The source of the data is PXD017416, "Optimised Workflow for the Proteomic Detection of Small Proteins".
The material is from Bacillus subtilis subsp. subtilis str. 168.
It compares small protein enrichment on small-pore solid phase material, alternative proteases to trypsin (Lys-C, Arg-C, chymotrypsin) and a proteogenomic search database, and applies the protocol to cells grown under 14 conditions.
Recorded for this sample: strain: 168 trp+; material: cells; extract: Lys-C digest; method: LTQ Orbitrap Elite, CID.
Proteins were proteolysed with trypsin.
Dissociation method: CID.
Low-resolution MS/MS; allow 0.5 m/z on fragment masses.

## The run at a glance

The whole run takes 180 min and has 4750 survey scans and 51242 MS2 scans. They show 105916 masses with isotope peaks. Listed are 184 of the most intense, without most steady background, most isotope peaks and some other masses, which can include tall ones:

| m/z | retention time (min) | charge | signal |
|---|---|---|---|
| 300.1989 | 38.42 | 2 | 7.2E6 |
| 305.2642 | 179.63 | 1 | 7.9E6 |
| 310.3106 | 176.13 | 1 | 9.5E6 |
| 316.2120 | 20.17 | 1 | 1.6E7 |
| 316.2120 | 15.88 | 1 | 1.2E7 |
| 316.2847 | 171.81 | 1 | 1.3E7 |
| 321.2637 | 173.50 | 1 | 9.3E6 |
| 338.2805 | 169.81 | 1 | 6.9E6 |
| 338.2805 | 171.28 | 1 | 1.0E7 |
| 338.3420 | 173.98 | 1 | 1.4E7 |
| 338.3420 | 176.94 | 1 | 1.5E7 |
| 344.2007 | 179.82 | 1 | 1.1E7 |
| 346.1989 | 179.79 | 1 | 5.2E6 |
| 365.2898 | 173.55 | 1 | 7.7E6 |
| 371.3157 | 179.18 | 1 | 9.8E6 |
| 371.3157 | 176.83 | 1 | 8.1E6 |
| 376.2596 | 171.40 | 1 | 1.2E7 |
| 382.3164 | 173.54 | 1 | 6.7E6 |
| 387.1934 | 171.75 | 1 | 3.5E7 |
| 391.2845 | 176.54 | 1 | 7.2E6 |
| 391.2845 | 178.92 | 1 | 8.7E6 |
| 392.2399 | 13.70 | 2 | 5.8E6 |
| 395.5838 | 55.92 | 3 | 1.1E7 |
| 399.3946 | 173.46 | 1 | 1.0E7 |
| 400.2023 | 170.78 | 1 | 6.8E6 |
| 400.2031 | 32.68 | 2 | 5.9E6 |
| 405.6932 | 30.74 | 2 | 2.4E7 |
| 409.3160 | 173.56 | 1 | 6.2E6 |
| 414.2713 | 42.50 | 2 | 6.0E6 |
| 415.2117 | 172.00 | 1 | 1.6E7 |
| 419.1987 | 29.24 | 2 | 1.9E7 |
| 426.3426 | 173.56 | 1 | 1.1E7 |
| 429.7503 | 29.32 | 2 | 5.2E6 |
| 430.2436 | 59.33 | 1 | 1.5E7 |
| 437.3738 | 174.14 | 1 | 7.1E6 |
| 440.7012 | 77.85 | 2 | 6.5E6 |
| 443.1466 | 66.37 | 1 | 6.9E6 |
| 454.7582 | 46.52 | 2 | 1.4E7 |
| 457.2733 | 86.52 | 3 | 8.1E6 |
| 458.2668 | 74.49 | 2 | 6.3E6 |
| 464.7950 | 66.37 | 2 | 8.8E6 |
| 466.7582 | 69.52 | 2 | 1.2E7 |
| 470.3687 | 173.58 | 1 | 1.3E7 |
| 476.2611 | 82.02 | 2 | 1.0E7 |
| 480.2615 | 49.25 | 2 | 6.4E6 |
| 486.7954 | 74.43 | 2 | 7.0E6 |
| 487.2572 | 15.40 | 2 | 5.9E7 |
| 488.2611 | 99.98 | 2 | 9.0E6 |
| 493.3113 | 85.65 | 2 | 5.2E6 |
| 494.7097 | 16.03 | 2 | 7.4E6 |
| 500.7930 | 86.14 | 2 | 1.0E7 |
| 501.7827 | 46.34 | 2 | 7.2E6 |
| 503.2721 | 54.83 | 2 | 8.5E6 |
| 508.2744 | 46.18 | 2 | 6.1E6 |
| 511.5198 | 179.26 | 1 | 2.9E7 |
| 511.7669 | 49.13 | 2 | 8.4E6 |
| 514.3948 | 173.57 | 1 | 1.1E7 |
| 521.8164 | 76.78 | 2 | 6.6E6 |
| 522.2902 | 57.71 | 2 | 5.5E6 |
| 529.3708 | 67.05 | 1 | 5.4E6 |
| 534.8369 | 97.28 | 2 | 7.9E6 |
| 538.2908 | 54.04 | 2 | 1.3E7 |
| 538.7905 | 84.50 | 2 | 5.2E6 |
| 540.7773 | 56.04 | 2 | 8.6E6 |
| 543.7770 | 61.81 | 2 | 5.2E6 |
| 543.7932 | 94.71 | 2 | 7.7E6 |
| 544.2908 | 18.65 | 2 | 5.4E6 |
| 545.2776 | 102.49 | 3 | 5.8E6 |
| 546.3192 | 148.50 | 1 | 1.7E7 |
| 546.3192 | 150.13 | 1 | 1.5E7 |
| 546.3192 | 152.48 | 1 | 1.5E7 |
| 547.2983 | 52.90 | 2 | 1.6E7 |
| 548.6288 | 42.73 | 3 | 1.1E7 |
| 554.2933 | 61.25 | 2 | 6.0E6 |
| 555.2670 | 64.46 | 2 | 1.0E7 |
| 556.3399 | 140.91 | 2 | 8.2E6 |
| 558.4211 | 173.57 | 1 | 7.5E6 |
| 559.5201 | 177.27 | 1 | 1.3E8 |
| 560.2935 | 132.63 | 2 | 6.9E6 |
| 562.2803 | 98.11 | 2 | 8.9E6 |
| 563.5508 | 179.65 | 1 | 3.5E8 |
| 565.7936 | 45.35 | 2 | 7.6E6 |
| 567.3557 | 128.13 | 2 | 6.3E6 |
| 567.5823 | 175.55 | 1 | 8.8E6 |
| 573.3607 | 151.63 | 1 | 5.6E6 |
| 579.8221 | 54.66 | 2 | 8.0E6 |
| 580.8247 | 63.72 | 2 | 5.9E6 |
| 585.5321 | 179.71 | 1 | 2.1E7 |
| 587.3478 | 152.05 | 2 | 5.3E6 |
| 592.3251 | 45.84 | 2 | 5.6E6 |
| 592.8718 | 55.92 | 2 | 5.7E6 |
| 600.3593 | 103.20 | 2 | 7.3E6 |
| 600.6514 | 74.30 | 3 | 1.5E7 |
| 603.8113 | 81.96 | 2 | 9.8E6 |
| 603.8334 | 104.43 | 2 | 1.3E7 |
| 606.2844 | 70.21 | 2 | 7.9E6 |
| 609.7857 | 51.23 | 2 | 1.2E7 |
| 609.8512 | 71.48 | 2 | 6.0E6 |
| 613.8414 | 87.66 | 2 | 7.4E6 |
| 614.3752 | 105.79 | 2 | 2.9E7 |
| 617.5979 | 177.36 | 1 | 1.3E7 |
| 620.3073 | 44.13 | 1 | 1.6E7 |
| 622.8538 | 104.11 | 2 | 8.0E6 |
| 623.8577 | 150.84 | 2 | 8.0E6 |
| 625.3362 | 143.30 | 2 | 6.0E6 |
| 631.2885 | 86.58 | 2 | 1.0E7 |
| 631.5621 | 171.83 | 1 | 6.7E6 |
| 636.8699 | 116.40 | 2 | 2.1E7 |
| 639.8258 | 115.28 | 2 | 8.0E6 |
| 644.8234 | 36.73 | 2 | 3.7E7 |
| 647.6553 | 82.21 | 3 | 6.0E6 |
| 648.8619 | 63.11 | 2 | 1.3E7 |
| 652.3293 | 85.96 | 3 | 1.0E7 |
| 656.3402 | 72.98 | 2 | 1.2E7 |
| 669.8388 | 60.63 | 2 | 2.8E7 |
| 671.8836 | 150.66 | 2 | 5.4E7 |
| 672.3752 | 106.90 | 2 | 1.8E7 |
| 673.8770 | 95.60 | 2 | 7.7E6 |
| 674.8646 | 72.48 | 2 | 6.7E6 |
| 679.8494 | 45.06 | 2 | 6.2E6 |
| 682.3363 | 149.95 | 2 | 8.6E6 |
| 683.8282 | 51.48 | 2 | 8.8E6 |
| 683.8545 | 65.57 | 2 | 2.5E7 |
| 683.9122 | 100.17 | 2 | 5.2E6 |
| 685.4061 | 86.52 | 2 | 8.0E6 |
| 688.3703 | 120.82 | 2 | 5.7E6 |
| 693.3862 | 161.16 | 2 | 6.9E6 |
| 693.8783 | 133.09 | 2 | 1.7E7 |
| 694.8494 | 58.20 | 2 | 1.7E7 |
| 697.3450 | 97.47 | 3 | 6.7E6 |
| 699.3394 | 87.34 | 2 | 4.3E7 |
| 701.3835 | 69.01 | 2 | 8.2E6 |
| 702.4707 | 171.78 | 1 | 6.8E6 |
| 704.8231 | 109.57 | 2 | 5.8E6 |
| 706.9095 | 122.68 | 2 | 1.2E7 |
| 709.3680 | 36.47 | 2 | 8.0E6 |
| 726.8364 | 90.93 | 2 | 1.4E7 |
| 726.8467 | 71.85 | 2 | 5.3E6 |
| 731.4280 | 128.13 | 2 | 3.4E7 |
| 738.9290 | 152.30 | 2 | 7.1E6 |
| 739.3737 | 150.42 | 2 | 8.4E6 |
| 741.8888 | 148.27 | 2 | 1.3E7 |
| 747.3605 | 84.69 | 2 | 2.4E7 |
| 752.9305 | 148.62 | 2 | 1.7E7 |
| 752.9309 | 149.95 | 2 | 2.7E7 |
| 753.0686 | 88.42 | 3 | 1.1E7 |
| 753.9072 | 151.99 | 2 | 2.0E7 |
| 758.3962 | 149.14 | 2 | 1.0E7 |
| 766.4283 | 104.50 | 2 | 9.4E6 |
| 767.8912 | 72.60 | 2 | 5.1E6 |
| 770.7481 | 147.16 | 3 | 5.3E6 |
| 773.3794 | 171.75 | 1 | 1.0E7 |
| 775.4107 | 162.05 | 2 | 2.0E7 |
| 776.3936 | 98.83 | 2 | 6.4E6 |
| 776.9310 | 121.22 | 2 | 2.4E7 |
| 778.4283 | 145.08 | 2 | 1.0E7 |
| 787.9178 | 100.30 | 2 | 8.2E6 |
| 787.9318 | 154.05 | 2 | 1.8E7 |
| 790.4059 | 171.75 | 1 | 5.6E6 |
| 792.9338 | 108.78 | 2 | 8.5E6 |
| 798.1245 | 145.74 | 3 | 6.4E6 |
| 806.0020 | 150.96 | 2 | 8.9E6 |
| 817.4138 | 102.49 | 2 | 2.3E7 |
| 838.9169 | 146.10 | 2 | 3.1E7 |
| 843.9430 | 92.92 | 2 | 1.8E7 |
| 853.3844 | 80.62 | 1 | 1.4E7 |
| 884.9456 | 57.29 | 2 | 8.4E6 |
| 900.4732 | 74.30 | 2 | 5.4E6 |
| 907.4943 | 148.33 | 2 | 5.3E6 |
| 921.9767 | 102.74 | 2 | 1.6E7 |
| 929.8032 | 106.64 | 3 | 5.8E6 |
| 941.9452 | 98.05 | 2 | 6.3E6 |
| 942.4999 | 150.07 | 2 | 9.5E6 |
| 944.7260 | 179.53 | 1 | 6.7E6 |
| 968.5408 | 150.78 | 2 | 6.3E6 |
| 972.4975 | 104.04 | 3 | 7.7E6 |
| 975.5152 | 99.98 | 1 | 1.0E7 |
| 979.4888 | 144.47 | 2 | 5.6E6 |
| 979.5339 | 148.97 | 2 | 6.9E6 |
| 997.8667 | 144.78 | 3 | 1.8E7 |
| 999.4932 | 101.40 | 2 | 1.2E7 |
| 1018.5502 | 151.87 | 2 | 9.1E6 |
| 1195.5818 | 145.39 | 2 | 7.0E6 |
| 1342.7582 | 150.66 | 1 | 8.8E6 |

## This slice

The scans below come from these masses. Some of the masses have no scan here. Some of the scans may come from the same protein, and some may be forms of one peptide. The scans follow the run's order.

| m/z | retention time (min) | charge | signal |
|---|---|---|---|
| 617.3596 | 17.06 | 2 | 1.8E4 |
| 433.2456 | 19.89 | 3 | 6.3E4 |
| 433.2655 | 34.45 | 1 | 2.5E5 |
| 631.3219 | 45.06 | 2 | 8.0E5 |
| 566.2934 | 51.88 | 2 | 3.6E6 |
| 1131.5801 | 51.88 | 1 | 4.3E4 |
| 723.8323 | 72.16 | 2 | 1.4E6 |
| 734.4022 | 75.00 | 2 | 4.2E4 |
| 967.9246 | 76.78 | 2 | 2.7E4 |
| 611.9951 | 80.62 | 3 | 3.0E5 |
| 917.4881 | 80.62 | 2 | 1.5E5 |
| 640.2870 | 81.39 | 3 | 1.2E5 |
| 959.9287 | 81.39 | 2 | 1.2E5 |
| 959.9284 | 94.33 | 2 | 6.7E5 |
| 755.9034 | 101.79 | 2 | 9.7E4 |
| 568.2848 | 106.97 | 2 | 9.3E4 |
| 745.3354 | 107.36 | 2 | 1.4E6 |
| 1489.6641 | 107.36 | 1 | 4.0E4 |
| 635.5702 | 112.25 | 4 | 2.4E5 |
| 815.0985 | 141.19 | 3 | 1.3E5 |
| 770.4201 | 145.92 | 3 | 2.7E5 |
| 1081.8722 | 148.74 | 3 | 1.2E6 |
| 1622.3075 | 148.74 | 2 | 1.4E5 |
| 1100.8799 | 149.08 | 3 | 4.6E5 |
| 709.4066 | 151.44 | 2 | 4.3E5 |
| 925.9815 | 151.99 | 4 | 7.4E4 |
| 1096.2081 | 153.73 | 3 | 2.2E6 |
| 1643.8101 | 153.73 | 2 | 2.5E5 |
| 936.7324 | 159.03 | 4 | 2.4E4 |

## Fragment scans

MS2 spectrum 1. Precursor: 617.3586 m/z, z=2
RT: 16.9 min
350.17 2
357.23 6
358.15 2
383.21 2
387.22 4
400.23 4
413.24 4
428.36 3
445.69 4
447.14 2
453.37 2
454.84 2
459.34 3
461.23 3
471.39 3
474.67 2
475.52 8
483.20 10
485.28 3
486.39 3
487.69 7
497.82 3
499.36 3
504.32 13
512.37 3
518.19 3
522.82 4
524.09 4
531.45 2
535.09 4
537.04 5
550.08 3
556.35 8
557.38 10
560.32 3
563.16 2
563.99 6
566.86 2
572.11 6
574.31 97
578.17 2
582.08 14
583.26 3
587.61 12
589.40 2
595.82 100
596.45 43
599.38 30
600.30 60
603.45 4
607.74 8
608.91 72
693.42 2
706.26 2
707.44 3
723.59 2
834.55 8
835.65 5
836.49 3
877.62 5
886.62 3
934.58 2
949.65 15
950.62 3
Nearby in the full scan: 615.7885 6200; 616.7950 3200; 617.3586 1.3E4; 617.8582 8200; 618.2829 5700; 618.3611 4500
Suggested sequence: K[Carbamyl]LGGAAHAQPIK, more likely than not
Source protein: Glucose-6-phosphate 1-dehydrogenase (zwf, P54547), if the peptide is right
Assignments: y10 = 949.65; y5 = 556.35; y3 = 357.23; b9 = 877.62; y10 M+1 = 950.62; y4 = 485.28; b5-NH3 = 453.37; y6 = 693.42

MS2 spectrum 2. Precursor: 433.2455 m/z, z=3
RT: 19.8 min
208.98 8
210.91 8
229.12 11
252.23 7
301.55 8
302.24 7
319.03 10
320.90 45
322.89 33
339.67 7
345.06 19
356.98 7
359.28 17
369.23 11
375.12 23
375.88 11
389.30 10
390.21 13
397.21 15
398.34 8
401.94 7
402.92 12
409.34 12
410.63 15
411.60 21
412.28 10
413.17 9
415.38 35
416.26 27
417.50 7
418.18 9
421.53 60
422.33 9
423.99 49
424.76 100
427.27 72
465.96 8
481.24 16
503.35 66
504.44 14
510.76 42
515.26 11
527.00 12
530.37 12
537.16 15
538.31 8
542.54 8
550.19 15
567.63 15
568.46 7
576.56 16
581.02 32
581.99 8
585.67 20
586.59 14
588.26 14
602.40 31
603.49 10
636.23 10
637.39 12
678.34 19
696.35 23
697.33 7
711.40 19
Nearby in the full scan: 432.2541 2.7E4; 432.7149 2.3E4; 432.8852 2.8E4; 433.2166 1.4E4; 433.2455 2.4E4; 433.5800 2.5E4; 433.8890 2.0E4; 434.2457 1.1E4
Suggested sequence: HTEISQVSIRK, almost certain
Source protein: Transcriptional regulatory protein MalR (malR, O05251)
Assignments: precursor-H2O^3+ = 427.27; y4 = 503.35; y10^2+ = 581.02; y5 = 602.40; y3 = 416.26; b6 = 696.35; b6-H2O = 678.34; b10^2+ = 576.56; b4 = 481.24; y4 M+1 = 504.44; y7^2+ = 409.34; y9^2+ = 530.37; y5 M+1 = 603.49; y8^2+ = 465.96; b6 M+1 = 697.33; b6-H2O^2+ = 339.67; y4^2+ = 252.23

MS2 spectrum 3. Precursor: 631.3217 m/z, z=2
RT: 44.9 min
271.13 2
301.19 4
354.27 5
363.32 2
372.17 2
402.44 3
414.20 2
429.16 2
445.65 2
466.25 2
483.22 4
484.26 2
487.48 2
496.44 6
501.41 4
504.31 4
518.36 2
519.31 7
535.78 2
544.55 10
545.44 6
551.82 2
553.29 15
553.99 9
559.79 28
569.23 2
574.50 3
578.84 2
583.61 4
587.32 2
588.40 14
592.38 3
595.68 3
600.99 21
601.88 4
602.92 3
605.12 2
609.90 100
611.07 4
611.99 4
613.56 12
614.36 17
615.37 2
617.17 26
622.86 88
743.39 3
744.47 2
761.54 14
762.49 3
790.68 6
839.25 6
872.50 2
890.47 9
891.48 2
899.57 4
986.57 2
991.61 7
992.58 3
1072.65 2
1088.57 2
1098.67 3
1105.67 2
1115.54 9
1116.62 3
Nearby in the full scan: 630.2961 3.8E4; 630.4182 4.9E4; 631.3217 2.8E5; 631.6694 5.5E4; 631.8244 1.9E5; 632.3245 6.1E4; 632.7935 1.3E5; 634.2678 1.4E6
Suggested sequence: [Carbamyl]-LNTEEIRSEK, highly likely
Source protein: Glucose-6-phosphate 1-dehydrogenase (zwf, P54547)
Assignments: y5-H2O = 614.36; y9^2+ = 553.29; y6 = 761.54; y9-H2O^2+ = 544.55; b9 = 1115.54; y7 = 890.47; y4 = 519.31; y8 = 991.61; y8^2+ = 496.44; b3-H2O = 354.27; b4-H2O = 483.22; b7 = 899.57; y6 M+1 = 762.49; b9 M+1 = 1116.62; b6 = 743.39; b9-NH3 = 1098.67; y8 M+1 = 992.58; y7 M+1 = 891.48; y9 = 1105.67; b8 = 986.57

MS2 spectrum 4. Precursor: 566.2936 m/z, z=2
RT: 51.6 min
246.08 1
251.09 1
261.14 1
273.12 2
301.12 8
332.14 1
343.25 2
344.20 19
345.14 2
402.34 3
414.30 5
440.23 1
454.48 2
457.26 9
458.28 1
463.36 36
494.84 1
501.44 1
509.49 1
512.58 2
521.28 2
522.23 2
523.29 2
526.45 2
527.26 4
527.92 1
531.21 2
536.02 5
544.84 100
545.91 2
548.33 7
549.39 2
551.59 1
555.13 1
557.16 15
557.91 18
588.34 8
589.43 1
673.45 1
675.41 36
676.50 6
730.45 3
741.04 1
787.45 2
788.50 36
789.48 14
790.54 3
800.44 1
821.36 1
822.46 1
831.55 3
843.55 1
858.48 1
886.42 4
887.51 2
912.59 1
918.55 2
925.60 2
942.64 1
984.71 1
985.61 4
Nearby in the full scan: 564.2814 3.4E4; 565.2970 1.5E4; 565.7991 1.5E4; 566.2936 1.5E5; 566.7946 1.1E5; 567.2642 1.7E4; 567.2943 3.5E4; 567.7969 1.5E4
Suggested sequence: [Carbamyl]-YHLSGEGVVK, highly likely
Source protein: Enolase (eno, P37869)
Assignments: y9^2+ = 463.36; y7 = 675.41; y8 = 788.50; b2 = 344.20; precursor-H2O^2+ = 557.16; y8 M+1 = 789.48; b3 = 457.26; y6 = 588.34; b5^2+ = 301.12; y7 M+1 = 676.50; b4-NH3 = 527.26; b8 = 886.42; b9 = 985.61; y4 = 402.34; b6 = 730.45; y5 = 531.21; b8 M+1 = 887.51; b3 M+1 = 458.28; y6 M+1 = 589.43

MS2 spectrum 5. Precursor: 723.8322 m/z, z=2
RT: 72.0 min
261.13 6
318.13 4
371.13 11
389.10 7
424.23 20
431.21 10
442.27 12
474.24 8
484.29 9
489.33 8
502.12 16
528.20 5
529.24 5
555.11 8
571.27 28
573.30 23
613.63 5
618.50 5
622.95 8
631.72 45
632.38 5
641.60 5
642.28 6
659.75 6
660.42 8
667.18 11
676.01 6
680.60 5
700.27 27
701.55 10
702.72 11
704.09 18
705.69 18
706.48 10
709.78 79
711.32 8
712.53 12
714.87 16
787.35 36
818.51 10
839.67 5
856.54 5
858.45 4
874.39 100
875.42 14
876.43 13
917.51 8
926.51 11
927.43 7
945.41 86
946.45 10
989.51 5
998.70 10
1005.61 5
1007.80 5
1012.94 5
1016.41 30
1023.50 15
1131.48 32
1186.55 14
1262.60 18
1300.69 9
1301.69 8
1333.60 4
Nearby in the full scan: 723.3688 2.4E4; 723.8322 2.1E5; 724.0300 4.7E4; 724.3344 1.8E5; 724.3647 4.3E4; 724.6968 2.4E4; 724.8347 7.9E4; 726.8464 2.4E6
Suggested sequence: LAMDAASSEFYNK, almost certain
Source protein: Enolase (eno, P37869)
Assignments: y7 = 874.39; y8 = 945.41; y11^2+ = 631.72; y6 = 787.35; y10 = 1131.48; y9 = 1016.41; y4 = 571.27; y5 = 700.27; b6 = 573.30; y3 = 424.23; y11 = 1262.60; precursor-H2O^2+ = 714.87; b5 = 502.12; b10 = 1023.50; b11 = 1186.55; y7 M+1 = 875.42; y8 M+1 = 946.45; b4 = 431.21; b5-H2O = 484.29; b7 = 660.42; y11-H2O^2+ = 622.95; b6-H2O = 555.11; a5 = 474.24; y2 = 261.13; b7-H2O = 642.28; y12 = 1333.60; b9-H2O = 858.45

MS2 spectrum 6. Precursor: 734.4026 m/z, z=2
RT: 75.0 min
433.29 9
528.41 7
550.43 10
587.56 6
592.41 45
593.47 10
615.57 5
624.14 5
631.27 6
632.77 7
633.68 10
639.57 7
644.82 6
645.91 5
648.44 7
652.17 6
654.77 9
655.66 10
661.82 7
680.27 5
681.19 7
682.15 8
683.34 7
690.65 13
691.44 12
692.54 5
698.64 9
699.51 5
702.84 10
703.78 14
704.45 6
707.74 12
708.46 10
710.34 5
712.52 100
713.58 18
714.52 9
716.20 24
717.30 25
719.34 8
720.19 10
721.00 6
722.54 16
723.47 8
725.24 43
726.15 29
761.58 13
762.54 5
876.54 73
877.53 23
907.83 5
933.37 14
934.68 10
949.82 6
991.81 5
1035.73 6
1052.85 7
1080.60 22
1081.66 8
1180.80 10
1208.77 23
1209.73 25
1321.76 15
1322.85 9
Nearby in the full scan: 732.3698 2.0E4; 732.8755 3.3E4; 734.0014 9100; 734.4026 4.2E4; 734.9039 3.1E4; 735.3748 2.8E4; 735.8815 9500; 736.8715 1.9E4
Suggested sequence: RYLSQIDGFQLK, almost certain
Source protein: Transcriptional regulatory protein MalR (malR, O05251)
Assignments: b7 = 876.54; y5 = 592.41; precursor-H2O^2+ = 725.24; b7 M+1 = 877.53; b10 = 1208.77; b9 = 1080.60; b11 = 1321.76; b6 = 761.58; y5 M+1 = 593.47; b11 M+1 = 1322.85; b3 = 433.29; b9 M+1 = 1081.66; b5 = 648.44; y9 = 1035.73; b5-NH3 = 631.27; b6 M+1 = 762.54

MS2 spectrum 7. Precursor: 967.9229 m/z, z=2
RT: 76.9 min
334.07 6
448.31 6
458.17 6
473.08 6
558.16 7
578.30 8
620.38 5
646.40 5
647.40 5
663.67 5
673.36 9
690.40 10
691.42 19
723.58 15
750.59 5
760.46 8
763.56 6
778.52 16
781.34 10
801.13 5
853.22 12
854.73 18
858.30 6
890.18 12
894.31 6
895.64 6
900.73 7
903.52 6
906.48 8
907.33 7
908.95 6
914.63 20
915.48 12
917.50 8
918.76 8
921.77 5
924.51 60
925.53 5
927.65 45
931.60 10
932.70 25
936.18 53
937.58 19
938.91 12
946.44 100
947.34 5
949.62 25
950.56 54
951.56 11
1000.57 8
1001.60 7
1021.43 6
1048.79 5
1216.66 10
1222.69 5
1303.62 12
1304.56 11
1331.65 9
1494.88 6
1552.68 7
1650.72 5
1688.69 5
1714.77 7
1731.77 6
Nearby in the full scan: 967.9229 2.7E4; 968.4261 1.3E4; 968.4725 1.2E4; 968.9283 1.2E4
Suggested sequence: [Carbamyl]-LAM[Oxidation]DAASSEFYNKEDGK, less likely
Source protein: Enolase (eno, P37869), if the peptide is right
Assignments: a7 = 691.42; y15^2+ = 854.73; y13^2+ = 723.58; y11 = 1303.62; y7 = 853.22; y16^2+ = 890.18; y11 M+1 = 1304.56; y14^2+ = 781.34; y10 = 1216.66; y6 = 690.40; y6-NH3 = 673.36; a12 = 1331.65; y8 = 1000.57; b9-H2O = 917.50; b15-NH3 = 1714.77; y4 = 448.31; b15 = 1731.77

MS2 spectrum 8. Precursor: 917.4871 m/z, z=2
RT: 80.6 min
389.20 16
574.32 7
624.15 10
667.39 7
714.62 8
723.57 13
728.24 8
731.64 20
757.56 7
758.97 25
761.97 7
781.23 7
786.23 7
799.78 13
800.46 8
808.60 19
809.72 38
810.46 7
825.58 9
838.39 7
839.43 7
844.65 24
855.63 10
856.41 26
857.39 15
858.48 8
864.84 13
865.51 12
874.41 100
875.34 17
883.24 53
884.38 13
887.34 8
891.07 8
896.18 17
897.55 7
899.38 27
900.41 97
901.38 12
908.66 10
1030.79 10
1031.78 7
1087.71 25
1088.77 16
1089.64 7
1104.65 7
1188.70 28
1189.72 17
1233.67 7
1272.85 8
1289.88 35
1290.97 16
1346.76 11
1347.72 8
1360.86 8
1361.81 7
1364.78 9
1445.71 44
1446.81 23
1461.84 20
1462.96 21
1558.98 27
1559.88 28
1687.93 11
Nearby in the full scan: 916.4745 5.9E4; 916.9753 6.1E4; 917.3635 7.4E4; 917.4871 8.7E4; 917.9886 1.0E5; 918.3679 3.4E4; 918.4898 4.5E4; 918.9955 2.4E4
Suggested sequence: SEGVTATTGWSRLVIEK, almost certain
Source protein: Glucose-6-phosphate 1-dehydrogenase (zwf, P54547)
Assignments: y16^2+ = 874.41; b14 = 1445.71; y15^2+ = 809.72; y11 = 1289.88; y10 = 1188.70; b15 M+1 = 1559.88; b15 = 1558.98; y9 = 1087.71; y7 = 844.65; b14 M+1 = 1446.81; y13 M+1 = 1462.96; y13^2+ = 731.64; y13 = 1461.84; y10 M+1 = 1189.72; y11 M+1 = 1290.97; y3 = 389.20; y9 M+1 = 1088.77; b14^2+ = 723.57; b13 = 1346.76; b16 = 1687.93; precursor-H2O^2+ = 908.66; y8 = 1030.79; b13 M+1 = 1347.72; y12 = 1360.86; y11-NH3 = 1272.85; y12 M+1 = 1361.81; b9-H2O = 786.23; b12 = 1233.67; y6 = 757.56; y14^2+ = 781.23; y8 M+1 = 1031.78

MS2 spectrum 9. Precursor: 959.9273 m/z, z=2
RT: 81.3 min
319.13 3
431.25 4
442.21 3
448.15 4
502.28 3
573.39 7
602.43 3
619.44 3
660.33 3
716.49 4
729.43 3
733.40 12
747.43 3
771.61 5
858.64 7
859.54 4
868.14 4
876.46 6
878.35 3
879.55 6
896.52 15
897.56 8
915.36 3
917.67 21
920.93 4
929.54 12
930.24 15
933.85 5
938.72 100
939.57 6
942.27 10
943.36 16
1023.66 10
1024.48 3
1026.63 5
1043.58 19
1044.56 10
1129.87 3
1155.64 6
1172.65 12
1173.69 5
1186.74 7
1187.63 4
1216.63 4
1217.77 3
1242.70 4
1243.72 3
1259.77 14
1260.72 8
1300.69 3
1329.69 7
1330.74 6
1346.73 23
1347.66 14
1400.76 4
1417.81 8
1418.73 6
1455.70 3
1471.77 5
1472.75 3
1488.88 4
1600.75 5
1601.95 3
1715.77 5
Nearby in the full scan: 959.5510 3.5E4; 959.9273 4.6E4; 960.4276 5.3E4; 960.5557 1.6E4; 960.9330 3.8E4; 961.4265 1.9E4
Against scan 5, the neutral mass is about 472.19 Da heavier. Recurring here: that scan's b5, b6, b7, b10 and b11. Moved by the same mass: scan 5's y2 to 733.40 (y6 here), y3 to 896.52 (y7 here), y4 to 1043.58 (y8 here), y5 to 1172.65 (y9 here), y6 to 1259.77 (y10 here).
Suggested sequence: LAMDAASSEFYNK[Carbamyl]EDGK, highly likely
Source protein: Enolase (eno, P37869)
Assignments: y11 = 1346.73; y8 = 1043.58; y7 = 896.52; y10 = 1259.77; y11 M+1 = 1347.66; y6 = 733.40; y9 = 1172.65; b10 = 1023.66; y8 M+1 = 1044.56; y10 M+1 = 1260.72; y12 = 1417.81; y7 M+1 = 897.56; b11 = 1186.74; y11-NH3 = 1329.69; b6 = 573.39; y11-NH3 M+1 = 1330.74; y9-NH3 = 1155.64; y12 M+1 = 1418.73; b9 = 876.46; y7-NH3 = 879.55; y9 M+1 = 1173.69; y8-NH3 = 1026.63; b15 = 1715.77; b14 = 1600.75; y10-NH3 = 1242.70; y15^2+ = 868.14; y12-NH3 = 1400.76; y6-NH3 = 716.49; y13 = 1488.88; b11 M+1 = 1187.63; y5 = 619.44; b8 = 747.43; b8-H2O = 729.43; b12 = 1300.69; y10-NH3 M+1 = 1243.72; b5 = 502.28; b7 = 660.33; y5-NH3 = 602.43; b10 M+1 = 1024.48

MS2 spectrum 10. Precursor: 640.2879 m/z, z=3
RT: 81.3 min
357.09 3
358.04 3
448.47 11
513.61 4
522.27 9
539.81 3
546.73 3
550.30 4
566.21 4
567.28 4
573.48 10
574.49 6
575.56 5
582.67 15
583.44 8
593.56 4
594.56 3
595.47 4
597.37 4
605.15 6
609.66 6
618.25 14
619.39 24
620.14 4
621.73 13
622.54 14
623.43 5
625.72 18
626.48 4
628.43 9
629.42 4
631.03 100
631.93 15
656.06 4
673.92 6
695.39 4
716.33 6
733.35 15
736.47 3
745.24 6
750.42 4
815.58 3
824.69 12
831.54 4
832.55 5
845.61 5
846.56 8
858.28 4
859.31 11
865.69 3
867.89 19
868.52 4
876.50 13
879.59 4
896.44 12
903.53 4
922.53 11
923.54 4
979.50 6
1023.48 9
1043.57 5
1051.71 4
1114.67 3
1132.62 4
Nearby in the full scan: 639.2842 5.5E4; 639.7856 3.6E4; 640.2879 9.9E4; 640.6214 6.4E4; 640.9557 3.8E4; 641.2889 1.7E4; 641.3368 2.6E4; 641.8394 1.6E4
The same neutral mass as scan 9, in a different charge state and at about the same time. Shared peaks include that scan's b9, b10, y5, y6, y7, y8 and y15^2+.
Suggested sequence: LAMDAASSEFYNK[Carbamyl]EDGK, highly likely
Source protein: Enolase (eno, P37869)
Assignments: y5 = 619.39; y15^2+ = 867.89; y6 = 733.35; b9 = 876.50; y7 = 896.44; b10 = 1023.48; y8^2+ = 522.27; y11^2+ = 673.92; y8 = 1043.57; y16^2+ = 903.53

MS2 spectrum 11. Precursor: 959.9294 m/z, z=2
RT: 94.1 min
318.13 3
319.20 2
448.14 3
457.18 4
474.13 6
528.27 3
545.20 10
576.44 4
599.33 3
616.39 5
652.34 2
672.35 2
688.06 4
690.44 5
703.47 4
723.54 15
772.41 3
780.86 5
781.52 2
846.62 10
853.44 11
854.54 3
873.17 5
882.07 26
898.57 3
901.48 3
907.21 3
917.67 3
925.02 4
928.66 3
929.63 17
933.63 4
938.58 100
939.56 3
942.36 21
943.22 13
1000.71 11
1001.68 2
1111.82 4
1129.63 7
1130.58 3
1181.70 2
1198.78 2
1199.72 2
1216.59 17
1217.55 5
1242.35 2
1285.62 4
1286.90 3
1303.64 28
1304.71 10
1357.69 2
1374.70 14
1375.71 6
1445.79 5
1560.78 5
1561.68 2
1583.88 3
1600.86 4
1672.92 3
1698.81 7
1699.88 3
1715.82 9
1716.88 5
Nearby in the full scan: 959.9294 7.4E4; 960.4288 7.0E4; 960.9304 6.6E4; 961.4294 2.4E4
Suggested sequence: [Carbamyl]-LAMDAASSEFYNKEDGK, highly likely
Source protein: Enolase (eno, P37869)
Assignments: y11 = 1303.64; y16^2+ = 882.07; y10 = 1216.59; y13^2+ = 723.54; y12 = 1374.70; y8 = 1000.71; y7 = 853.44; y15^2+ = 846.62; y11 M+1 = 1304.71; b5 = 545.20; b15 = 1715.82; b15-NH3 = 1698.81; y9 = 1129.63; y12 M+1 = 1375.71; y6 = 690.44; b6 = 616.39; y14^2+ = 780.86; y10 M+1 = 1217.55; y13 = 1445.79; b15 M+1 = 1716.88; y14 = 1560.78; y11-H2O = 1285.62; b7 = 703.47; b14 = 1600.86; y12^2+ = 688.06; y5 = 576.44; b5-NH3 = 528.27; y7 M+1 = 854.54; b15-NH3 M+1 = 1699.88; y4 = 448.14; b14-NH3 = 1583.88; b9-H2O = 901.48; y9 M+1 = 1130.58; b8-H2O = 772.41; y6-H2O = 672.35; y12-NH3 = 1357.69; y3 = 319.20; y8 M+1 = 1001.68; y11^2+ = 652.34; y14 M+1 = 1561.68

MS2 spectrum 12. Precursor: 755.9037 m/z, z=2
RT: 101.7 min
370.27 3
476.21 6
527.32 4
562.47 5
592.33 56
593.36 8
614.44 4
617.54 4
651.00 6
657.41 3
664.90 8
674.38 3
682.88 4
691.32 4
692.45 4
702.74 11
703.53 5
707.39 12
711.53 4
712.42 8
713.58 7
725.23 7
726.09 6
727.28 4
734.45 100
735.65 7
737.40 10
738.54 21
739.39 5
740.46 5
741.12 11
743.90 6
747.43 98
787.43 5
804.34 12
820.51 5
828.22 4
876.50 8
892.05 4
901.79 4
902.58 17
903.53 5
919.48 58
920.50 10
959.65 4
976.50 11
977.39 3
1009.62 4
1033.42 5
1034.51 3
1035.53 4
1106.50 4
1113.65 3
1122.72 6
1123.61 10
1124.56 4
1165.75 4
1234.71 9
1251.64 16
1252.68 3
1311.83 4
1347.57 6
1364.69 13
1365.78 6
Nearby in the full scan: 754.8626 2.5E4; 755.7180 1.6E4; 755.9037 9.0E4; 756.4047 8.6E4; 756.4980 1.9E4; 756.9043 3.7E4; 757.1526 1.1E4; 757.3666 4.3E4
Relative to scan 6, this peptide measures about 43.00 Da heavier. The peaks in common include scan 6's y5 and y9. Moved by the same mass: scan 6's b3 to 476.21, b5 to 691.32, b6 to 804.34, b7 to 919.48, b9 to 1123.61.
Suggested sequence: [Carbamyl]-RYLSQIDGFQLK, more likely than not
Source protein: Transcriptional regulatory protein MalR (malR, O05251), if the peptide is right
Assignments: b7 = 919.48; y5 = 592.33; b7-NH3 = 902.58; b10 = 1251.64; b11 = 1364.69; y6 = 707.39; b6 = 804.34; b8 = 976.50; b7 M+1 = 920.50; b9 = 1123.61; b10-NH3 = 1234.71; y5 M+1 = 593.36; b11 M+1 = 1365.78; b3 = 476.21; b7-NH3 M+1 = 903.53; b6-NH3 = 787.43; y7 = 820.51; b5 = 691.32; b9-NH3 = 1106.50; b9 M+1 = 1124.56; y9 = 1035.53; y11 = 1311.83; b10 M+1 = 1252.68; b5-NH3 = 674.38; b8 M+1 = 977.39; y3-H2O = 370.27

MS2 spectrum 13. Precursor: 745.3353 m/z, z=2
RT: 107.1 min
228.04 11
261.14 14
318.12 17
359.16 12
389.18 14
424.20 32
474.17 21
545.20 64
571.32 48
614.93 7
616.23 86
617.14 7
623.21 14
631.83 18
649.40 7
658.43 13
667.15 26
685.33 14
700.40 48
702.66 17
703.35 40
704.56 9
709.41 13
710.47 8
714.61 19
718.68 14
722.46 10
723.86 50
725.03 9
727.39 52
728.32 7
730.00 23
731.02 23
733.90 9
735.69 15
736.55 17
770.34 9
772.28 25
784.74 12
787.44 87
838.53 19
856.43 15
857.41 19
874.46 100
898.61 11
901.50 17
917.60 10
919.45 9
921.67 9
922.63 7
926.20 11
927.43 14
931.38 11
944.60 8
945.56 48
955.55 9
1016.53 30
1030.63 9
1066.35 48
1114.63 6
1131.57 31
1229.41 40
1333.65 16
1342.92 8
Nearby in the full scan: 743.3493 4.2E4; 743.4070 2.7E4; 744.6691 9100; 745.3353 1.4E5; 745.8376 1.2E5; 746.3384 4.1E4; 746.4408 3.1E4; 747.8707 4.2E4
Relative to scan 5, the neutral mass is about 43.01 Da heavier. Recurring here: that scan's y5, y6, y7, y8, y9, y10, y11^2+ and y12. Shifted by that mass: scan 5's b4 to 474.17, b5 to 545.20, b6 to 616.23, b7 to 703.35, b10 to 1066.35.
Suggested sequence: [Carbamyl]-LAMDAASSEFYNK, highly likely
Source protein: Enolase (eno, P37869)
Assignments: y7 = 874.46; y6 = 787.44; b6 = 616.23; b5 = 545.20; y5 = 700.40; b10 = 1066.35; y4 = 571.32; y8 = 945.56; b11 = 1229.41; b7 = 703.35; y3 = 424.20; y10 = 1131.57; y9 = 1016.53; b8-H2O = 772.28; b4 = 474.17; y7-NH3 = 857.41; y11^2+ = 631.83; precursor-H2O^2+ = 736.55; b9-H2O = 901.50; y12 = 1333.65; y7-H2O = 856.43; y2 = 261.14; b7-H2O = 685.33; y8-H2O = 927.43; b3 = 359.16; b2 = 228.04; b9 = 919.45; y6-NH3 = 770.34; b6 M+1 = 617.14; y10-NH3 = 1114.63

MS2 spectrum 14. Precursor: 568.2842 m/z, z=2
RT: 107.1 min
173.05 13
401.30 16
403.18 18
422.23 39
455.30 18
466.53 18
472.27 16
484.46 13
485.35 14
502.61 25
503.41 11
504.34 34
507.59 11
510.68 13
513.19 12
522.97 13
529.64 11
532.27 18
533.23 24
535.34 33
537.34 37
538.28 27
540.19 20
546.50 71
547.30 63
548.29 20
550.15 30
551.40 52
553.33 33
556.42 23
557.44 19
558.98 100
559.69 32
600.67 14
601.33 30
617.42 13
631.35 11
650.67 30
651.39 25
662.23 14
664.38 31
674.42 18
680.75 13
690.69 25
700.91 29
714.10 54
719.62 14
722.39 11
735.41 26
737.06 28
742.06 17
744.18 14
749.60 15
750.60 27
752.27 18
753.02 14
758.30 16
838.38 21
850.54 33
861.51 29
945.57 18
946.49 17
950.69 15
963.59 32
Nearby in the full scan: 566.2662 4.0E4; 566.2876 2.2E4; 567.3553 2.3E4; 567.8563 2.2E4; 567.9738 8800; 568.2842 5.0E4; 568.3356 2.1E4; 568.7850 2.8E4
Suggested sequence: [Carbamyl]-ELDAELFQK, highly likely
Source protein: Transcriptional regulatory protein MalR (malR, O05251)
Assignments: precursor-H2O^2+ = 558.98; b6 = 714.10; y3 = 422.23; y4 = 535.34; y7 = 850.54; y8 = 963.59; y5 = 664.38; b5 = 601.33; b7 = 861.51; y6 = 735.41; b4 = 472.27; b3 = 401.30; b1 = 173.05

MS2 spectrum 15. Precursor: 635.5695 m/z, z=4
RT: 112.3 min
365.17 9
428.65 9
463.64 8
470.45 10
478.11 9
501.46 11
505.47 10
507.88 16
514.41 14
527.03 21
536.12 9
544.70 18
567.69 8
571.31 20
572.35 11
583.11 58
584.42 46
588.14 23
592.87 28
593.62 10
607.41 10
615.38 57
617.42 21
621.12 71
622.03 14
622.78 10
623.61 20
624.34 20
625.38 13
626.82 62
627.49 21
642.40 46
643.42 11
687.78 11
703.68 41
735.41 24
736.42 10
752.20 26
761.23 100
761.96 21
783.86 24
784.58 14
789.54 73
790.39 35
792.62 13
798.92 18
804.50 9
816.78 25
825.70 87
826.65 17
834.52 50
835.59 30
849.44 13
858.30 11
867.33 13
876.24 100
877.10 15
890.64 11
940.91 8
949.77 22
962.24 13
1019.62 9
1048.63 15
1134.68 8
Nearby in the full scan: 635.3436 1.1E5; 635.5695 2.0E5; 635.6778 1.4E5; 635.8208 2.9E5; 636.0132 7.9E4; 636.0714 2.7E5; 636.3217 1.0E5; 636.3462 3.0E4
Suggested sequence: [Carbamyl]-EIREAFTEDQIYRIDHYLGK, more likely than not
Source protein: Glucose-6-phosphate 1-dehydrogenase (zwf, P54547), if the peptide is right
Assignments: y12^2+ = 761.23; y14^2+ = 876.24; y13^2+ = 825.70; b6 = 789.54; y9^2+ = 583.11; b5 = 642.40; y14^3+ = 584.42; y11^2+ = 703.68; b6 M+1 = 790.39; y15^2+ = 949.77; y5 = 617.42; b4 = 571.31; b5-H2O = 624.34; b15^2+ = 962.24; b7 = 890.64; b5 M+1 = 643.42; b8 = 1019.62; b9 = 1134.68

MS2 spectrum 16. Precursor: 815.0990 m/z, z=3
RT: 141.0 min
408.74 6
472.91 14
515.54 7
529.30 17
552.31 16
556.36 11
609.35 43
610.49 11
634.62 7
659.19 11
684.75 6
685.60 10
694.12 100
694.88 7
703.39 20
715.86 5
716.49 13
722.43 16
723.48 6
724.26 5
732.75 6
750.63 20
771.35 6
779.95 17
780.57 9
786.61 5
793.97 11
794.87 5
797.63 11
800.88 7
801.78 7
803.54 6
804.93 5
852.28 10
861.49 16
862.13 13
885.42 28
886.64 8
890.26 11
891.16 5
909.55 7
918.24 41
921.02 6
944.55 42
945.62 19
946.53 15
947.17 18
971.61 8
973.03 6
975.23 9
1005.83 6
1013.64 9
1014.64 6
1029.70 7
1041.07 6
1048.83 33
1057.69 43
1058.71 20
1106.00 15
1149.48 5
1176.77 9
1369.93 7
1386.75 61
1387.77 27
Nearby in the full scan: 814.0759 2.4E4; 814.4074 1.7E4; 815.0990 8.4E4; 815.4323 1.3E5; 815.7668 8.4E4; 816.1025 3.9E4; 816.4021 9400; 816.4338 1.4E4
Suggested sequence: ARAAADFLQIPLYQYLGGFNSK, almost certain
Source protein: Enolase (eno, P37869)
Assignments: y12^2+ = 694.12; y12 = 1386.75; y6 = 609.35; b10 = 1057.69; b9 or y16^2+ = 944.55; b16^2+ = 918.24; b19^2+ = 1048.83; y8 = 885.42; y12 M+1 = 1387.77; y13^2+ = 750.63; b7 = 703.39; b10 M+1 = 1058.71; b14^2+ = 779.95; b10^2+ = 529.30; y7 = 722.43; y5 = 552.31; b15^2+ = 861.49; b20^2+ = 1106.00; b9^2+ = 472.91; b6 = 556.36; y6 M+1 = 610.49; b18^2+ = 975.23; y9 = 1013.64; b12^2+ = 634.62; b8^2+ = 408.74; y7 M+1 = 723.48; y9 M+1 = 1014.64; b13^2+ = 715.86

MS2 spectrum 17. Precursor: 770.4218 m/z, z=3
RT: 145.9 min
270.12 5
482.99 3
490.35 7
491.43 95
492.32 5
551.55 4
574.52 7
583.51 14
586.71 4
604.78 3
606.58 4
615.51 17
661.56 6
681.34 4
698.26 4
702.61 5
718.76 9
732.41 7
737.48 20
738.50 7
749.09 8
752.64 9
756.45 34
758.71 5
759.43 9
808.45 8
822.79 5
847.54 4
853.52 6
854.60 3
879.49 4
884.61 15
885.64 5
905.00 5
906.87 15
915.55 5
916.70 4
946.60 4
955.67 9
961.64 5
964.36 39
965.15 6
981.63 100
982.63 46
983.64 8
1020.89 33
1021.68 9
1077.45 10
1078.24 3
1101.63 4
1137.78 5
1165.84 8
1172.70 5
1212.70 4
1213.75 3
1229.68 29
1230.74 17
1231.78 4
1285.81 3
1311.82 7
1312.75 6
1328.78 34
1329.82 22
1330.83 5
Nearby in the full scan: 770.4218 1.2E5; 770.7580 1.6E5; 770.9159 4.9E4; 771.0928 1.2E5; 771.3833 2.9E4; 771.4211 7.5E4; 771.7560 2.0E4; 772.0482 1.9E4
Suggested sequence: [Carbamyl]-LLIDNFRWAGVPFYIRTGK, highly likely
Source protein: Glucose-6-phosphate 1-dehydrogenase (zwf, P54547)
Assignments: y8 = 981.63; y8^2+ = 491.43; y8 M+1 = 982.63; y16^2+ = 964.36; b11 = 1328.78; y17^2+ = 1020.89; b10 = 1229.68; b11 M+1 = 1329.82; y6 = 737.48; b10^2+ = 615.51; b10 M+1 = 1230.74; y7 = 884.61; y15^2+ = 906.87; y18^2+ = 1077.45; b6 = 759.43; y18^3+ = 718.76; y5 = 574.52; y6 M+1 = 738.50; b9 = 1172.70; b2 = 270.12; b7 = 915.55; y10 = 1137.78; y7 M+1 = 885.64; b8 = 1101.63; b10-NH3 = 1212.70

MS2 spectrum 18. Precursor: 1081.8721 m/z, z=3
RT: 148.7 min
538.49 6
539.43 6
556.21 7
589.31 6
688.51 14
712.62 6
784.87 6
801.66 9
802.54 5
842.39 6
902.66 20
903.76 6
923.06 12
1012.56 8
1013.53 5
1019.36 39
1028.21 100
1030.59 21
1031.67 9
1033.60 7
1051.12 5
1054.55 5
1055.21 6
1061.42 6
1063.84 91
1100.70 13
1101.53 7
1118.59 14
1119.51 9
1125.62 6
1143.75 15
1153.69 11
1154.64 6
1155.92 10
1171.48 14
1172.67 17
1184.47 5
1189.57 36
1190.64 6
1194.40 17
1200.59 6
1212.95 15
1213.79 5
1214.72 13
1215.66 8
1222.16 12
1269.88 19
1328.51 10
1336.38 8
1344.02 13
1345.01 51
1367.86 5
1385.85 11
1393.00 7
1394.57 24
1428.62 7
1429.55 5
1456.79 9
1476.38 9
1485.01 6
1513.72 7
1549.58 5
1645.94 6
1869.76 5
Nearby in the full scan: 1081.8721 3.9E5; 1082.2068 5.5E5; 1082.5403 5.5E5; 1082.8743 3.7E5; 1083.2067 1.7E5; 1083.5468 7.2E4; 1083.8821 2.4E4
Suggested sequence: GLNTAVGDEGGFAPNLGSNEEALQTIVEAIEK, highly likely
Source protein: Enolase (eno, P37869)
Assignments: y19^2+ = 1028.21; y20^2+ = 1063.84; y26^2+ = 1345.01; y19-H2O^2+ = 1019.36; b13 = 1189.57; y27^2+ = 1394.57; y9 = 1030.59; y8 = 902.66; b26-H2O^2+ = 1269.88; b13-NH3 = 1172.67; y23^2+ = 1194.40; y10 = 1143.75; b12 = 1118.59; y6 = 688.51; b24^2+ or b13-H2O = 1171.48; b12-H2O = 1100.70; y12 = 1344.02; y11 = 1214.72; b25^2+ = 1222.16; b27^2+ = 1328.51; y9 M+1 = 1031.67; b12 M+1 = 1119.51; y7 = 801.66; y11 M+1 = 1215.66; y9-H2O = 1012.56; b28^2+ = 1393.00; b16 = 1513.72; b6 = 556.21; b6-H2O = 538.49; y5 = 589.31; b13 M+1 = 1190.64; y8 M+1 = 903.76; b30^2+ = 1485.01; y10-H2O = 1125.62; y7 M+1 = 802.54; b31^2+ = 1549.58; b22^2+ = 1051.12

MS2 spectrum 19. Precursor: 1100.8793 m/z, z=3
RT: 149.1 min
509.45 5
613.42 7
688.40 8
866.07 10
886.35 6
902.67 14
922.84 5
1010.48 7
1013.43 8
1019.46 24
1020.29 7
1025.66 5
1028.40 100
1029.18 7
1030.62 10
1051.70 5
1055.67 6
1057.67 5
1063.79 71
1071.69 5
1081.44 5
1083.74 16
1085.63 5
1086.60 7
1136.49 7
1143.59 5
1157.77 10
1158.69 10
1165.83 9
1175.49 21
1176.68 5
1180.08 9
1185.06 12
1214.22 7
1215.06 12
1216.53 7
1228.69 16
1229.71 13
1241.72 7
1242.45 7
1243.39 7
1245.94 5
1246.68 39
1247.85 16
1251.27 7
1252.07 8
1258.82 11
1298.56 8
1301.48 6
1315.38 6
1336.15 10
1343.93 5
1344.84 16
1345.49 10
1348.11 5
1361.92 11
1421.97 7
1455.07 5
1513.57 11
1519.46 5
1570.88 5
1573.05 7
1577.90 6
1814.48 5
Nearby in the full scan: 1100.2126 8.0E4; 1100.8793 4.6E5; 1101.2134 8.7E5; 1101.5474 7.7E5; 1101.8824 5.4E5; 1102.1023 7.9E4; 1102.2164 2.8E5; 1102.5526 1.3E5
Suggested sequence: [Carbamidomethyl]-GLNTAVGDEGGFAPNLGSNEEALQTIVEAIEK, about even
Source protein: Enolase (eno, P37869), if the peptide is right
Assignments: y19^2+ or b11 = 1028.40; y20^2+ = 1063.79; b13 = 1246.68; b12 = 1175.49; y26^2+ = 1344.84; b13-H2O = 1228.69; b13 M+1 = 1247.85; y8 = 902.67; b13-H2O M+1 = 1229.71; y11 = 1215.06; b30^2+ = 1513.57; y24^2+ = 1258.82; y16^2+ = 866.07; y26-H2O^2+ or y26-NH3^2+ = 1336.15; y9 = 1030.62; y22^2+ = 1165.83; y6 = 688.40; b6 = 613.42; b25-H2O^2+ = 1241.72; b11-H2O = 1010.48; b31^2+ = 1577.90; b12 M+1 = 1176.68; b16 = 1570.88; y10 = 1143.59; y17^2+ = 922.84

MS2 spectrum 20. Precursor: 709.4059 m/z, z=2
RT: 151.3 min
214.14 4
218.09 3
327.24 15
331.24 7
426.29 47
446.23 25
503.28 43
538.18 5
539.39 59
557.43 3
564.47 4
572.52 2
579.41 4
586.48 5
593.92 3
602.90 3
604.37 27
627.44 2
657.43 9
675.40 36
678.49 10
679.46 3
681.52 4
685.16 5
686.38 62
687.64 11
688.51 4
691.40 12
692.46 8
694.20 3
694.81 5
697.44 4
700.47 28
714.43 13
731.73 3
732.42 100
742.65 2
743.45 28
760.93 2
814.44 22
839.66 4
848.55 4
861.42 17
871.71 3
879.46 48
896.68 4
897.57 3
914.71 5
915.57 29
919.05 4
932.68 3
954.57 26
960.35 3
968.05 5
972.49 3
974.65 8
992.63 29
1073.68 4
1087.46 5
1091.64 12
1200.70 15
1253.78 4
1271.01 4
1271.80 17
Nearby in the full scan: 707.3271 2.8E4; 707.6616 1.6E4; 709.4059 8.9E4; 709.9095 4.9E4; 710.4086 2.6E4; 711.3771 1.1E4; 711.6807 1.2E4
Suggested sequence: [Carbamyl]-AVIVIFGATGDLAK, highly likely
Source protein: Glucose-6-phosphate 1-dehydrogenase (zwf, P54547)
Assignments: y8 = 732.42; b6 = 686.38; b5 = 539.39; y9 = 879.46; b4 = 426.29; y5 = 503.28; y7 = 675.40; y10 = 992.63; b9 = 915.57; b7 = 743.45; precursor-H2O^2+ = 700.47; y6 = 604.37; b10-H2O = 954.57; y4 = 446.23; b8 = 814.44; y9-H2O = 861.42; b13 = 1271.80; b12 = 1200.70; b3 = 327.24; y8-H2O = 714.43; y11 = 1091.64; y7-H2O = 657.43; y10-H2O = 974.65; y3 = 331.24; b2 = 214.14; y11-H2O = 1073.68; b13-H2O = 1253.78; y12^2+ = 602.90; y2 = 218.09; b10 = 972.49

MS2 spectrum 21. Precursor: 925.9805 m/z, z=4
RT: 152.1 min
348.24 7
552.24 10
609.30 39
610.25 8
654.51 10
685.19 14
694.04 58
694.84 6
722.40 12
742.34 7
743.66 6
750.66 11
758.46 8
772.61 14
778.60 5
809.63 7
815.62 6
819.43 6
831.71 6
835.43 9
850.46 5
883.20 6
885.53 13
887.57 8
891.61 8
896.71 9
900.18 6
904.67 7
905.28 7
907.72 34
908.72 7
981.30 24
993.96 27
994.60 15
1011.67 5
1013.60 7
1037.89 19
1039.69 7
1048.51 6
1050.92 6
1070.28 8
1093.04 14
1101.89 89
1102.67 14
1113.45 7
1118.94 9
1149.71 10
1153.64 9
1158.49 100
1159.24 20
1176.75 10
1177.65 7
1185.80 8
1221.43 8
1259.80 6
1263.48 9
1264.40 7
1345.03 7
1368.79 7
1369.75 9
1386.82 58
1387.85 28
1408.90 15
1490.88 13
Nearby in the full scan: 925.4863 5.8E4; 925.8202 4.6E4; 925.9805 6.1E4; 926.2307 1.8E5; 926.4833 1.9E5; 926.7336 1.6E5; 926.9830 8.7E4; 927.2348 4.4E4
Compared with scan 16, this peptide measures about 1257.62 Da heavier. The peaks in common include that scan's y5, y6, y7, y8, y9, y12, y12^2+ and y13^2+. Moved by the same mass, divided by the ion's charge: scan 16's b9^2+ to 1101.89 (b22^2+ here), b10^2+ to 1158.49 (b23^2+ here), b12^2+ to 1263.48 (b25^2+ here), b13^2+ to 1345.03 (b26^2+ here), b14^2+ to 1408.90 (b27^2+ here).
Suggested sequence: LGANAILGVSMAC[Carbamidomethyl]ARAAADFLQIPLYQYLGGFNSK, almost certain
Source protein: Enolase (eno, P37869)
Assignments: b23^2+ = 1158.49; b22^2+ = 1101.89; y12 = 1386.82; y12^2+ = 694.04; y6 = 609.30; b19^2+ = 907.72; y12 M+1 = 1387.85; b20^2+ = 981.30; y18^2+ or b21^2+ = 1037.89; b27^2+ = 1408.90; y8 = 885.53; y7 = 722.40; y13^2+ = 750.66; y5 = 552.24; y10 = 1176.75; b25^2+ = 1263.48; b10 = 896.71; y12-NH3 = 1369.75; y6 M+1 = 610.25; b9 = 809.63; b26^2+ = 1345.03; y3 = 348.24; y12-H2O = 1368.79; y9 = 1013.60; y10 M+1 = 1177.65; b15^2+ = 743.66

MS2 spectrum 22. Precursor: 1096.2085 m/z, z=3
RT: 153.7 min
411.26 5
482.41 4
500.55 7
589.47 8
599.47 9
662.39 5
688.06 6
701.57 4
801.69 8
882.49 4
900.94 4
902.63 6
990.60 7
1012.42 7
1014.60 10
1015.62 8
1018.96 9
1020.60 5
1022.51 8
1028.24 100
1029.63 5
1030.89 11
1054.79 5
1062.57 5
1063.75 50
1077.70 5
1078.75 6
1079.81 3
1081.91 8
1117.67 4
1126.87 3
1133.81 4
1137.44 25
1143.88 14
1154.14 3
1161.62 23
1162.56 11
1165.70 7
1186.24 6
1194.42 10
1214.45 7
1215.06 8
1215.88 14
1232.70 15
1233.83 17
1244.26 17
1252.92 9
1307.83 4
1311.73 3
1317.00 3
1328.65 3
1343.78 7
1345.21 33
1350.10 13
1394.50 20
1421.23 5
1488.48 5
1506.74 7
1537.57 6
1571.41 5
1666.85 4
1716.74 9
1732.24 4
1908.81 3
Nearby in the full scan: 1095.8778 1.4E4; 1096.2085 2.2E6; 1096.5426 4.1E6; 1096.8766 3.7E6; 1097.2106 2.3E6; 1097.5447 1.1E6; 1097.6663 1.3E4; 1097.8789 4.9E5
Against scan 18, the neutral mass is about 43.01 Da heavier. The peaks in common include that scan's y8, y9, y10, y12, y19^2+, y20^2+, y23^2+ and y27^2+. Moved by the same mass, divided by the ion's charge: that scan's b6 to 599.47, b12 to 1161.62, b13 to 1232.70, b27^2+ to 1350.10.
Suggested sequence: [Carbamyl]-GLNTAVGDEGGFAPNLGSNEEALQTIVEAIEK, highly likely
Source protein: Enolase (eno, P37869)
Assignments: y19^2+ = 1028.24; y20^2+ = 1063.75; y21^2+ = 1137.44; b12 = 1161.62; y27^2+ = 1394.50; b13 = 1232.70; y10 = 1143.88; b27^2+ = 1350.10; y9 = 1030.89; b12 M+1 = 1162.56; y23^2+ = 1194.42; b11 = 1014.60; b6 = 599.47; y5 = 589.47; y7 = 801.69; b11 M+1 = 1015.62; y12 = 1343.78; y22^2+ = 1165.70; y30^2+ = 1537.57; y8 = 902.63; y20-H2O^2+ = 1054.79; b4-H2O = 411.26; b5-H2O = 482.41; b9-H2O = 882.49; b14-H2O = 1311.73; y10-NH3 = 1126.87

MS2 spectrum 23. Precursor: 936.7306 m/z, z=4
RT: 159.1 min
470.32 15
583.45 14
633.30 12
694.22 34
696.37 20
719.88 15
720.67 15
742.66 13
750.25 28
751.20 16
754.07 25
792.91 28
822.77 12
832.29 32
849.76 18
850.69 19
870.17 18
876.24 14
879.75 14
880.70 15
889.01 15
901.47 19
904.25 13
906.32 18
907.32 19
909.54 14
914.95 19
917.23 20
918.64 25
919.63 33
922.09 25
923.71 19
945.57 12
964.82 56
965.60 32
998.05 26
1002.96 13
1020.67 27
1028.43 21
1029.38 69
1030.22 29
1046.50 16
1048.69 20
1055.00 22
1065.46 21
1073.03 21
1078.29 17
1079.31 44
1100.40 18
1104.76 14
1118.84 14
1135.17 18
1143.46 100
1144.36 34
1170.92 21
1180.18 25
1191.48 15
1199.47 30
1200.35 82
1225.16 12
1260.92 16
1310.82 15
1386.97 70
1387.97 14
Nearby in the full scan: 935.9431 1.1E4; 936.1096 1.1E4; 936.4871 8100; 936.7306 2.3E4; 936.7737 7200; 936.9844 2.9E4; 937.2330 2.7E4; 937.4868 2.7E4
Suggested sequence: not identified

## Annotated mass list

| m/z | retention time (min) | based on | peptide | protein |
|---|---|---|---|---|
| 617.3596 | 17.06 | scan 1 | K[Carbamyl]LGGAAHAQPIK (uncertain) | zwf, if the peptide is right |
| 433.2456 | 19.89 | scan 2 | HTEISQVSIRK | malR |
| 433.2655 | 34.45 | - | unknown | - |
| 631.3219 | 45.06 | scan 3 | [Carbamyl]-LNTEEIRSEK | zwf |
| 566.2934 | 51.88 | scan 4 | [Carbamyl]-YHLSGEGVVK | eno |
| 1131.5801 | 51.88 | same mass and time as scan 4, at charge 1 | [Carbamyl]-YHLSGEGVVK | eno |
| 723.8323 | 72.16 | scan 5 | LAMDAASSEFYNK | eno |
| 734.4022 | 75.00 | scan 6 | RYLSQIDGFQLK | malR |
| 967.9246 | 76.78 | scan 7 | [Carbamyl]-LAM[Oxidation]DAASSEFYNKEDGK (only a guess) | eno, if the peptide is right |
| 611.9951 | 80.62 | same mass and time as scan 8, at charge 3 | SEGVTATTGWSRLVIEK | zwf |
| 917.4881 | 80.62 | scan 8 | SEGVTATTGWSRLVIEK | zwf |
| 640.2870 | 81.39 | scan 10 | LAMDAASSEFYNK[Carbamyl]EDGK | eno |
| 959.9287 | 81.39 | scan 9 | LAMDAASSEFYNK[Carbamyl]EDGK | eno |
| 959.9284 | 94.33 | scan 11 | [Carbamyl]-LAMDAASSEFYNKEDGK | eno |
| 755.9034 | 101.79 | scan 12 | [Carbamyl]-RYLSQIDGFQLK (uncertain) | malR, if the peptide is right |
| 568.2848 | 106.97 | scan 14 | [Carbamyl]-ELDAELFQK | malR |
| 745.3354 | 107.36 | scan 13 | [Carbamyl]-LAMDAASSEFYNK | eno |
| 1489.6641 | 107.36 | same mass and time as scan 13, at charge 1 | [Carbamyl]-LAMDAASSEFYNK | eno |
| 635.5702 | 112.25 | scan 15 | [Carbamyl]-EIREAFTEDQIYRIDHYLGK (uncertain) | zwf, if the peptide is right |
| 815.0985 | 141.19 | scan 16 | ARAAADFLQIPLYQYLGGFNSK | eno |
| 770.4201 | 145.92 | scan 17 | [Carbamyl]-LLIDNFRWAGVPFYIRTGK | zwf |
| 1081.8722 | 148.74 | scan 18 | GLNTAVGDEGGFAPNLGSNEEALQTIVEAIEK | eno |
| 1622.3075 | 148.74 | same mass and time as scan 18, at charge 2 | GLNTAVGDEGGFAPNLGSNEEALQTIVEAIEK | eno |
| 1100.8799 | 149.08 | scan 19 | [Carbamidomethyl]-GLNTAVGDEGGFAPNLGSNEEALQTIVEAIEK (only a guess) | eno, if the peptide is right |
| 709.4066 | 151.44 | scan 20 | [Carbamyl]-AVIVIFGATGDLAK | zwf |
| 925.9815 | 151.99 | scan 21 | LGANAILGVSMAC[Carbamidomethyl]ARAAADFLQIPLYQYLGGFNSK | eno |
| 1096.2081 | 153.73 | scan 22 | [Carbamyl]-GLNTAVGDEGGFAPNLGSNEEALQTIVEAIEK | eno |
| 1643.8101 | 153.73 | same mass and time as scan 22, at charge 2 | [Carbamyl]-GLNTAVGDEGGFAPNLGSNEEALQTIVEAIEK | eno |
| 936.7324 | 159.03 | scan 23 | unknown | - |

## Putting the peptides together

- Scans 2, 6 and 14: 3 peptides of Transcriptional regulatory protein MalR (malR, O05251). These scans cover residues 19-30, 135-143 and 184-194 of its 235 residues. Scan 12 may belong here too.
- Scans 3, 8, 17 and 20: 4 peptides of Glucose-6-phosphate 1-dehydrogenase (zwf, P54547). These scans cover residues 9-22, 133-149, 257-266 and 323-341 of its 489 residues. Scans 1 and 15 may belong here too.
- Scans 4, 5, 9, 10, 11, 13, 16, 18, 21 and 22: 6 peptides of Enolase (eno, P37869). These scans cover residues 106-140, 197-228 and 239-265 of its 430 residues. Scans 7 and 19 may belong here too.